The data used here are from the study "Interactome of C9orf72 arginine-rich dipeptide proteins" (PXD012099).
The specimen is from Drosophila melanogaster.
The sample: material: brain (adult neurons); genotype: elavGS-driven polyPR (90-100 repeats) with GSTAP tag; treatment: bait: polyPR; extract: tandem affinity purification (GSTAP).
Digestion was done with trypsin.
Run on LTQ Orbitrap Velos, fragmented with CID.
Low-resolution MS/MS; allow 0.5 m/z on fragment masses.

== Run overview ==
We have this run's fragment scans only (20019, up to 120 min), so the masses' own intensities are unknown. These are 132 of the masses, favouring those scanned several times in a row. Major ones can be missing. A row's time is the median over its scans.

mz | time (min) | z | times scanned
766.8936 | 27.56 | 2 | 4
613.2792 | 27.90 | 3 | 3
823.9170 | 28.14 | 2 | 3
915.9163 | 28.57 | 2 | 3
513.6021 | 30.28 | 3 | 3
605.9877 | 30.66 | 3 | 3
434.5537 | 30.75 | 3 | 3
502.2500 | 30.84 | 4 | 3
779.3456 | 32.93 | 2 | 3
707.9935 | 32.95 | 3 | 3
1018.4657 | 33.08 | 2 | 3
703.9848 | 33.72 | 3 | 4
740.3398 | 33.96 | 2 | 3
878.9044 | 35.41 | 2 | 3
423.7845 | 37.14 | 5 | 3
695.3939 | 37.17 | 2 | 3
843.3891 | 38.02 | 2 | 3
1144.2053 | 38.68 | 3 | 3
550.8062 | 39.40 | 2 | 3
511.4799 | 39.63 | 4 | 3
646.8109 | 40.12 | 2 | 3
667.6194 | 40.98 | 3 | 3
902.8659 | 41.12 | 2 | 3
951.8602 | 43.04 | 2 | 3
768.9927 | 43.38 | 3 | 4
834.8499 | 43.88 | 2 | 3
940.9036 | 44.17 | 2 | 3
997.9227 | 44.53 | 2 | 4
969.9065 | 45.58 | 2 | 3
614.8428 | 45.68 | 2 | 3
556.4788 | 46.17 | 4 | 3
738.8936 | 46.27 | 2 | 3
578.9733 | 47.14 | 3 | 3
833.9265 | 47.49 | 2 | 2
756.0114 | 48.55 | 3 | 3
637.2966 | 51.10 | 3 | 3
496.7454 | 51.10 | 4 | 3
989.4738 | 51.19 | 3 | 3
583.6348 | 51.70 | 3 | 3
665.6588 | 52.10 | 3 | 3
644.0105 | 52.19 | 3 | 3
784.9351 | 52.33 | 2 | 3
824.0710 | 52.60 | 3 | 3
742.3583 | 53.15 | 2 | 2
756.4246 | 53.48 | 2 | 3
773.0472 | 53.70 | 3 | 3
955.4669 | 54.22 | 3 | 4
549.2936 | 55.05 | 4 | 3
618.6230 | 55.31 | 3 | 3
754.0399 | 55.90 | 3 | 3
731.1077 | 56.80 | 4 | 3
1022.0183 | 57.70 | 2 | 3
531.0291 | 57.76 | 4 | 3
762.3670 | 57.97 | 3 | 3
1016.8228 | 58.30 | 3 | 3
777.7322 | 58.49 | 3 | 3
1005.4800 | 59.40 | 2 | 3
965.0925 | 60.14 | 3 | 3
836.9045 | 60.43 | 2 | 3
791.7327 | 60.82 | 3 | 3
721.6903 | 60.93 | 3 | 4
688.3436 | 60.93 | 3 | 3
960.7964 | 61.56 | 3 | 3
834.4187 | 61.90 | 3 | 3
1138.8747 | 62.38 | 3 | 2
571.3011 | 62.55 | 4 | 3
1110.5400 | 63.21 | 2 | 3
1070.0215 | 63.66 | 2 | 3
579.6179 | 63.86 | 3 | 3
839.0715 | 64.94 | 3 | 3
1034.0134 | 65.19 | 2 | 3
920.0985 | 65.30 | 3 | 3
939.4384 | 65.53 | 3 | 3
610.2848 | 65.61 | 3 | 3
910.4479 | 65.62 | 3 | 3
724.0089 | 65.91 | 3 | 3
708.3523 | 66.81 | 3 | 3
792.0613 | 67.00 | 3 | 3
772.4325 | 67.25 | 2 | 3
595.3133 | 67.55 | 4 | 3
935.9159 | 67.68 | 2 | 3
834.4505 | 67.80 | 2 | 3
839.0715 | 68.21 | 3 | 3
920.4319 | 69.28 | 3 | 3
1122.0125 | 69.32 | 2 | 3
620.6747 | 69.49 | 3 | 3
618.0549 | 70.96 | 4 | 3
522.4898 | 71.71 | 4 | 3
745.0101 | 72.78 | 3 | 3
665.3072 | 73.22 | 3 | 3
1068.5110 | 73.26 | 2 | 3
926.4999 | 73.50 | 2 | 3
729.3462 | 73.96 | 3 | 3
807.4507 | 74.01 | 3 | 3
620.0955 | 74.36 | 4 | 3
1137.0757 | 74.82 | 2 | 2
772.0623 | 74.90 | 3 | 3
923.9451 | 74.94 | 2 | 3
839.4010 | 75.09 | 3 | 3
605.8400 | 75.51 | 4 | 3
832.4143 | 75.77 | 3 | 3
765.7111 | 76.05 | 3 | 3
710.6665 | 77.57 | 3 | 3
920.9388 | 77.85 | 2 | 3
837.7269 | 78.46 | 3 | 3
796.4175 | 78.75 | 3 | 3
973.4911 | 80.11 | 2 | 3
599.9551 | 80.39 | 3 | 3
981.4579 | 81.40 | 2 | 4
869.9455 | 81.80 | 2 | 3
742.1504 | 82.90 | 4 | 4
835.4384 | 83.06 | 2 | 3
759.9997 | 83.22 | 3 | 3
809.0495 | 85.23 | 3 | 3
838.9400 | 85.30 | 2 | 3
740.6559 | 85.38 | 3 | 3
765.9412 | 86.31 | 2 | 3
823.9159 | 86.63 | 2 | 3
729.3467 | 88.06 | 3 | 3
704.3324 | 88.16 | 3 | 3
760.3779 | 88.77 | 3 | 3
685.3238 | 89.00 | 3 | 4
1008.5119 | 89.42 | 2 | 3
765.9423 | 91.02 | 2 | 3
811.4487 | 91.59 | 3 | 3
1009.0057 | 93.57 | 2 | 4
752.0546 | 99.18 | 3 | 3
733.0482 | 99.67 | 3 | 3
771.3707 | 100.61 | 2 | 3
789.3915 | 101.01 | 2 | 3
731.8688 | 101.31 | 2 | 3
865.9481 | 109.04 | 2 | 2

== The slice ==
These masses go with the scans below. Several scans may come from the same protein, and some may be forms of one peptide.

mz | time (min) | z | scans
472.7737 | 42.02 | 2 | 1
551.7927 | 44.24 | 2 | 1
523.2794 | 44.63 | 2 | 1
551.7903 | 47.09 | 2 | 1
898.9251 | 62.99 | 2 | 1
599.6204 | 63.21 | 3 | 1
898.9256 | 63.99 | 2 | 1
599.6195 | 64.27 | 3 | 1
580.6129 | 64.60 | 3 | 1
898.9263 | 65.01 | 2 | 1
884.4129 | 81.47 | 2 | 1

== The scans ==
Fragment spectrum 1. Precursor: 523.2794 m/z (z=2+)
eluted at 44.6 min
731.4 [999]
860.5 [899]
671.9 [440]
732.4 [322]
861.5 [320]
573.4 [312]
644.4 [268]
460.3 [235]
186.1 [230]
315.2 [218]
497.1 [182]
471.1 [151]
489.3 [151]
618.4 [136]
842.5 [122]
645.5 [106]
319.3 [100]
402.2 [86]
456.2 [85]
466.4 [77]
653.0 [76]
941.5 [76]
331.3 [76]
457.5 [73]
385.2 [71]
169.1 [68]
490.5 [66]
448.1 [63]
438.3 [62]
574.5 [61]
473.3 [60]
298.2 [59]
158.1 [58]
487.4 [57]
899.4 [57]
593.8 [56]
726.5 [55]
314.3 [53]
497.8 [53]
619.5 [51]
Sequence: NAESAIEALK (0.99)
Assignments:
| m/z | ion |
|---|---|
| 731.4 | y7 |
| 860.5 | y8 |
| 732.4 | y7 iso1 |
| 861.5 | y8 iso1 |
| 573.4 | y5 |
| 644.4 | y6 |
| 460.3 | y4 |
| 186.1 | b2 |
| 315.2 | b3 |
| 842.5 | y8-18 |
| 645.5 | y6 iso1 |
| 402.2 | b4 |
| 456.2 | b5-17 |
| 466.4 | y9^2 |
| 331.3 | y3 |
| 385.2 | b4-17 |
| 169.1 | b2-17 |
| 574.5 | y5 iso1 |
| 473.3 | b5 |
| 298.2 | b3-17 |
| 158.1 | a2 |
| 899.4 | b9 |
| 314.3 | y3-17 |

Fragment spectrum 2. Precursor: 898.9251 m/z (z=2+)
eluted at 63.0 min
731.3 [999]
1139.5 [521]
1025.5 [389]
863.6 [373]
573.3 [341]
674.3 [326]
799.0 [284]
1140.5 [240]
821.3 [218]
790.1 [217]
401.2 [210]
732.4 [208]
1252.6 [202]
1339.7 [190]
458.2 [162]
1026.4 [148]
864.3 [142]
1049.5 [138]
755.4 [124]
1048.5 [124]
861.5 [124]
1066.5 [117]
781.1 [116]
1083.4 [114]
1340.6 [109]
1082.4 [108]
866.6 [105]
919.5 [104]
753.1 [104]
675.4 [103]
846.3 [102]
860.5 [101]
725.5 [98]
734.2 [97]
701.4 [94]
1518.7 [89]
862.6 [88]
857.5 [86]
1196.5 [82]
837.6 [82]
Sequence: TVEQSLNFFGTD(cam)PER (0.60); alternatively TVEQSLNFFGTDPE(cam)R (0.10)
Assignments for the first candidate:
| m/z | ion |
|---|---|
| 731.3 | y6 |
| 1139.5 | y9 |
| 1025.5 | y8 |
| 573.3 | y4 |
| 674.3 | y5 |
| 799.0 | y13^2 |
| 1140.5 | y9 iso1 |
| 401.2 | y3 |
| 732.4 | y6 iso1 |
| 1252.6 | y10 |
| 1339.7 | y11 |
| 458.2 | b4 |
| 1026.4 | y8 iso1 |
| 1049.5 | b9-17 |
| 755.4 | b7-17 |
| 1048.5 | b9-18 |
| 1066.5 | b9 |
| 1340.6 | y11 iso1 |
| 919.5 | b8 |
| 675.4 | y5 iso1 |
| 860.5 | y7-18 |
| 725.5 | y12-18^2 |

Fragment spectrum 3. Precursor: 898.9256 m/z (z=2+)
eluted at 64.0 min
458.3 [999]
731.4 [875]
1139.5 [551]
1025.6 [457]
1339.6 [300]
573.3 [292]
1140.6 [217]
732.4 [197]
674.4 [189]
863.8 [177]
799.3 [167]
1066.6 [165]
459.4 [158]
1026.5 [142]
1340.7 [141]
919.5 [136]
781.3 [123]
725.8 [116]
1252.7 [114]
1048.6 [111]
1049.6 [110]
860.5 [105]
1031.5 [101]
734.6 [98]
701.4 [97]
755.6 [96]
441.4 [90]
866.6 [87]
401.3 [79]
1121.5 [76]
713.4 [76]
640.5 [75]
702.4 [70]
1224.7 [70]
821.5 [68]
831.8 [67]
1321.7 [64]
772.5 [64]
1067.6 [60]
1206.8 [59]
Sequence: TVEQSLNFFGTDPE(cam)R (0.50); alternatively TVEQSLNFFGTD(cam)PER (0.20)
Assignments for the first candidate:
| m/z | ion |
|---|---|
| 458.3 | y3 or b4 |
| 731.4 | y6 |
| 1139.5 | y9 |
| 1025.6 | y8 |
| 1339.6 | y11 |
| 573.3 | y4 |
| 1140.6 | y9 iso1 |
| 732.4 | y6 iso1 |
| 674.4 | y5 |
| 799.3 | y13^2 |
| 1066.6 | b9 |
| 1026.5 | y8 iso1 |
| 1340.7 | y11 iso1 |
| 919.5 | b8 |
| 1252.7 | y10 |
| 1048.6 | b9-18 |
| 860.5 | y7-18 |
| 734.6 | y12^2 |
| 441.4 | b4-17 or y3-17 |
| 1121.5 | y9-18 |
| 713.4 | y6-18 |
| 640.5 | b6-18 |
| 1224.7 | b11 |
| 772.5 | b7 |
| 1067.6 | b9 iso1 |
| 1206.8 | b11-18 |

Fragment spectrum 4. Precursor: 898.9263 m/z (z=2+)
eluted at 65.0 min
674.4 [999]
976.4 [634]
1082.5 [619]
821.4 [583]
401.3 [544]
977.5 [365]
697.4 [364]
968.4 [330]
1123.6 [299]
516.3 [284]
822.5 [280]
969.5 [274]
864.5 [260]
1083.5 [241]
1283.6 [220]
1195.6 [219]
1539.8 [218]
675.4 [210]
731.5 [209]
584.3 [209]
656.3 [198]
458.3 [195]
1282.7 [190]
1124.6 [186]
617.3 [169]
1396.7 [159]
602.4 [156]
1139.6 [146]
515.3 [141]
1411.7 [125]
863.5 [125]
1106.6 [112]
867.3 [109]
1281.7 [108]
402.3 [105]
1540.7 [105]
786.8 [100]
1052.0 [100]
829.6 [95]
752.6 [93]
Sequence: (cam)-TVEQSLNFFGTDPER (0.70)
Assignments:
| m/z | ion |
|---|---|
| 674.4 | y6 |
| 976.4 | b8 |
| 1082.5 | y9 |
| 821.4 | y7 |
| 401.3 | y3 |
| 977.5 | b8 iso1 |
| 697.4 | b6-18 |
| 968.4 | y8 |
| 1123.6 | b9 |
| 516.3 | y4 |
| 822.5 | y7 iso1 |
| 1083.5 | y9 iso1 |
| 1195.6 | y10 |
| 1539.8 | y13 |
| 675.4 | y6 iso1 |
| 584.3 | b5-18 |
| 656.3 | y6-18 |
| 1282.7 | y11 |
| 1124.6 | b9 iso1 |
| 617.3 | y5 |
| 1396.7 | b12 |
| 602.4 | b5 |
| 515.3 | b4 |
| 1106.6 | b9-17 |
| 1281.7 | b11 |
| 402.3 | y3 iso1 |
| 1540.7 | y13 iso1 |

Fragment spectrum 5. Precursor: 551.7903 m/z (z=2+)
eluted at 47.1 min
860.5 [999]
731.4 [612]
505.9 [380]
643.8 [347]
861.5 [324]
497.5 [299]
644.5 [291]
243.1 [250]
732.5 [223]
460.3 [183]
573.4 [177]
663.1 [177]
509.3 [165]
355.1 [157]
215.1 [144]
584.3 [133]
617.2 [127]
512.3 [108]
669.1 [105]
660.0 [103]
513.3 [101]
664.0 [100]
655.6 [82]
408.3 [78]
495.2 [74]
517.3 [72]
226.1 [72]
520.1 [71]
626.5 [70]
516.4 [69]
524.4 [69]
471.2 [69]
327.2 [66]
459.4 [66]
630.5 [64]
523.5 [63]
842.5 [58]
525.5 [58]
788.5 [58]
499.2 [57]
Sequence: (cam)-NAESAIEALK (0.40)
Assignments:
| m/z | ion |
|---|---|
| 860.5 | y8 |
| 731.4 | y7 |
| 861.5 | y8 iso1 |
| 644.5 | y6 |
| 243.1 | b2 |
| 732.5 | y7 iso1 |
| 460.3 | y4 |
| 573.4 | y5 |
| 355.1 | b3-17 |
| 215.1 | a2 |
| 226.1 | b2-17 |
| 626.5 | y6-18 |
| 459.4 | b4 |
| 842.5 | y8-18 |

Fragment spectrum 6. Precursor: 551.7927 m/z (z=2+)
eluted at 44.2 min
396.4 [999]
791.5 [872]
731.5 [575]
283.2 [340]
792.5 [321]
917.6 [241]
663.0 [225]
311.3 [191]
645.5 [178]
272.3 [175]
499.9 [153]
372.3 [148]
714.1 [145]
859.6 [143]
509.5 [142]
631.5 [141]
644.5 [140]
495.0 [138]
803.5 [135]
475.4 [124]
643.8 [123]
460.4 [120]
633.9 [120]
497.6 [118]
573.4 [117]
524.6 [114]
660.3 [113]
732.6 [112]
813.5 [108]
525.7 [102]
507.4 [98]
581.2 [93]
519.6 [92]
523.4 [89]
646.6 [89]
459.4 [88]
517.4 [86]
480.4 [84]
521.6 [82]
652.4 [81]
Compared with scan 1, the neutral mass is about 57.03 Da heavier. The peaks in common include scan 1's y4, y5, y6 and y7. Moved by the same mass, divided by the ion's charge: scan 1's b3 to 372.3, y8 to 917.6, y9^2 to 495.0.
Sequence: NAE(cam)SAIEALK (0.80); alternatively (cam)-NAESAIEALK (0.10)
Assignments for the first candidate:
| m/z | ion |
|---|---|
| 731.5 | y7 |
| 917.6 | y8 |
| 372.3 | b3 |
| 644.5 | y6 |
| 495.0 | y9^2 |
| 460.4 | y4 |
| 573.4 | y5 |
| 732.6 | y7 iso1 |
| 459.4 | b4 or y8^2 |

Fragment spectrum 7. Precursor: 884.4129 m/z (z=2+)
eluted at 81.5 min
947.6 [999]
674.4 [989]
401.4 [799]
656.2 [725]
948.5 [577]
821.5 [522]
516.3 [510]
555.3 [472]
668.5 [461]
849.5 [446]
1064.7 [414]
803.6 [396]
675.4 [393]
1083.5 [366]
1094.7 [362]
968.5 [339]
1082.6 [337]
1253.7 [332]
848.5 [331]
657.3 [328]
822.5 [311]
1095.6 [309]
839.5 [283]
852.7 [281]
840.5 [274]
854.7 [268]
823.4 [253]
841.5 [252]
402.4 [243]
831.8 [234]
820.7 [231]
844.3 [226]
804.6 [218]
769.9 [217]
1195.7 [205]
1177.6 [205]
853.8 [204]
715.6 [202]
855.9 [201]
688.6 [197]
Sequence: (fo)-TVEQSLNFFGTDPER (0.85)
Assignments:
| m/z | ion |
|---|---|
| 947.6 | b8 |
| 674.4 | y6 |
| 401.4 | y3 |
| 948.5 | b8 iso1 |
| 821.5 | y7 |
| 516.3 | y4 |
| 555.3 | b5-18 |
| 668.5 | b6-18 |
| 675.4 | y6 iso1 |
| 1094.7 | b9 |
| 968.5 | y8 |
| 1082.6 | y9 |
| 822.5 | y7 iso1 |
| 1095.6 | b9 iso1 |
| 402.4 | y3 iso1 |
| 1195.7 | y10 |
| 1177.6 | y10-18 |

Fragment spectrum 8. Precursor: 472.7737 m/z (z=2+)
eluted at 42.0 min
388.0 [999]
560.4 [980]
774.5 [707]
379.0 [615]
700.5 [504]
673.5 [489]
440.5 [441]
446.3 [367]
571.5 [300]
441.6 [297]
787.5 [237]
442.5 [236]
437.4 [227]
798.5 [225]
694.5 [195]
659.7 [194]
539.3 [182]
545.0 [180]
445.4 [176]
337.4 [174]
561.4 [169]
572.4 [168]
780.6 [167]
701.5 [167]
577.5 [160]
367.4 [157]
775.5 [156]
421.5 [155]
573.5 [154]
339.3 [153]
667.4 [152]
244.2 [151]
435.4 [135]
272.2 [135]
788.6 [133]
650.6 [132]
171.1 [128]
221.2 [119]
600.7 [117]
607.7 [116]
Sequence: GLTLD(cam)QIK (0.65)
Assignments:
| m/z | ion |
|---|---|
| 388.0 | y6^2 |
| 560.4 | y4 |
| 774.5 | y6 |
| 379.0 | y6-18^2 |
| 673.5 | y5 |
| 798.5 | b7 |
| 539.3 | b5-18 |
| 337.4 | y5^2 |
| 561.4 | y4 iso1 |
| 780.6 | b7-18 |
| 367.4 | b4-18 |
| 775.5 | y6 iso1 |
| 667.4 | b6-18 |
| 244.2 | a3 |
| 272.2 | b3 |
| 171.1 | b2 |

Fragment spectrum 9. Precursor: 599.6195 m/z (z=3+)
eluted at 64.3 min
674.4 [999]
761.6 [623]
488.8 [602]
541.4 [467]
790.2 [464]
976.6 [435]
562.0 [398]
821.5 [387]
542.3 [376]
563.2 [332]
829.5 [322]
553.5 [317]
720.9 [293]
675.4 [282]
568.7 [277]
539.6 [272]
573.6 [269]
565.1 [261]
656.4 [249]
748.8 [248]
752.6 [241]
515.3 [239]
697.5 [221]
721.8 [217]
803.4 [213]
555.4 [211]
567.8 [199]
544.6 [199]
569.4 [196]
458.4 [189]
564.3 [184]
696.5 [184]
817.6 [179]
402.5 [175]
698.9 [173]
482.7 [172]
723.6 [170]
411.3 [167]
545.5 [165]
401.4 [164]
Sequence: (cam)-TVEQSLNFFGTDPER (0.25); alternatively TVE(cam)QSLNFFGTDPER (0.10)
Assignments for the first candidate:
| m/z | ion |
|---|---|
| 674.4 | y6 |
| 488.8 | b8^2 |
| 976.6 | b8 |
| 821.5 | y7 |
| 829.5 | b7 |
| 553.5 | b9-18^2 |
| 675.4 | y6 iso1 |
| 656.4 | y6-18 |
| 515.3 | b4 |
| 698.9 | b12^2 |
| 411.3 | y7^2 |
| 401.4 | y3 |

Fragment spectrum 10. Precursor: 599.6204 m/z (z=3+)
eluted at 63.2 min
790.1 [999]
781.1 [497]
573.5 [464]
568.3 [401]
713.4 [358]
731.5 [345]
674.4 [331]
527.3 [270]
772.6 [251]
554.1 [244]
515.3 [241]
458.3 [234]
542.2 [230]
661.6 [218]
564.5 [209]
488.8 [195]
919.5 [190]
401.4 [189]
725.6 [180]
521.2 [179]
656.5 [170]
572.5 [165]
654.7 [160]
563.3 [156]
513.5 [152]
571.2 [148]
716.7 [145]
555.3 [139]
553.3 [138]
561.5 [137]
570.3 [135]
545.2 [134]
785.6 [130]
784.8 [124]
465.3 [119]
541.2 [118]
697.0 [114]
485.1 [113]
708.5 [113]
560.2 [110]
Sequence: TVEQSLNFFGTD(cam)PER (0.45); alternatively TVEQSLNFFGTDPE(cam)R (0.25)
Assignments for the first candidate:
| m/z | ion |
|---|---|
| 790.1 | y13-18^2 |
| 573.5 | y4 |
| 731.5 | y6 |
| 674.4 | y5 |
| 772.6 | b7 |
| 458.3 | b4 |
| 919.5 | b8 |
| 401.4 | y3 |
| 656.5 | y5-18 |
| 513.5 | y8^2 |

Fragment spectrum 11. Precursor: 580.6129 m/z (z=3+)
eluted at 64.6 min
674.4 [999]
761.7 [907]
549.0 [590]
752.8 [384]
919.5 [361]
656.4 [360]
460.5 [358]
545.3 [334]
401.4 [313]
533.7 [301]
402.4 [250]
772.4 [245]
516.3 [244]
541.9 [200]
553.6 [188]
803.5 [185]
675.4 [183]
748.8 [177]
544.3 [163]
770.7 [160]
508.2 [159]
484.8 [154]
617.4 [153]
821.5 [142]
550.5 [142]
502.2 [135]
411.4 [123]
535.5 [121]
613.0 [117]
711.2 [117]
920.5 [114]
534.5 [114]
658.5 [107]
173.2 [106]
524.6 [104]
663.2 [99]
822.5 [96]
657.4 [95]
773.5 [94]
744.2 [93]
Compared with scan 7, this peptide measures about 27.99 Da lighter. Recurring here: scan 7's y3, y4, y6 and y7. Moved by the same mass: scan 7's b8 to 919.5.
Sequence: TVEQSLNFFGTDPER (0.99)
Assignments:
| m/z | ion |
|---|---|
| 674.4 | y6 |
| 919.5 | b8 |
| 656.4 | y6-18 |
| 460.5 | b8^2 |
| 545.3 | b5 |
| 401.4 | y3 |
| 533.7 | b9^2 |
| 772.4 | b7 |
| 516.3 | y4 |
| 541.9 | y9^2 |
| 553.6 | b10-18^2 |
| 803.5 | y7-18 |
| 675.4 | y6 iso1 |
| 770.7 | y13^2 |
| 484.8 | y8^2 |
| 617.4 | y5 |
| 821.5 | y7 |
| 411.4 | y7^2 |
| 613.0 | b11^2 |
| 920.5 | b8 iso1 |
| 658.5 | b6 |
| 173.2 | a2 |
| 822.5 | y7 iso1 |
| 657.4 | y6-18 iso1 |
| 773.5 | b7 iso1 |

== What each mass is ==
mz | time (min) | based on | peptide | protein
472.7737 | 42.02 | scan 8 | GLTLD(cam)QIK (uncertain) | SERCA, if the peptide is right
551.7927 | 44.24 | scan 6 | NAE(cam)SAIEALK (site uncertain) | SERCA
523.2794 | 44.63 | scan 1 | NAESAIEALK | SERCA
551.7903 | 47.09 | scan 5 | (cam)-NAESAIEALK (only a guess) | SERCA, if the peptide is right
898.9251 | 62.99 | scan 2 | TVEQSLNFFGTD(cam)PER (uncertain) | SERCA, if the peptide is right
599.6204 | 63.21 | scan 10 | TVEQSLNFFGTD(cam)PER (only a guess) | SERCA, if the peptide is right
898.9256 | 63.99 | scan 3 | TVEQSLNFFGTDPE(cam)R (uncertain) | SERCA, if the peptide is right
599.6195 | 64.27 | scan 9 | (cam)-TVEQSLNFFGTDPER (only a guess) | SERCA, if the peptide is right
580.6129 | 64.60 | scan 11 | TVEQSLNFFGTDPER | SERCA
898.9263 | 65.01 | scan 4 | (cam)-TVEQSLNFFGTDPER (uncertain) | SERCA, if the peptide is right
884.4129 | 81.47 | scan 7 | (fo)-TVEQSLNFFGTDPER | SERCA

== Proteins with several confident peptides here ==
- Scans 1, 6, 7 and 11: 2 peptides of Calcium-transporting ATPase sarcoplasmic/endoplasmic reticulum type (SERCA, P22700). These scans cover residues 8-22 and 111-120 of its 1020 residues. Scans 2, 3, 4, 5, 8, 9 and 10 may belong here too.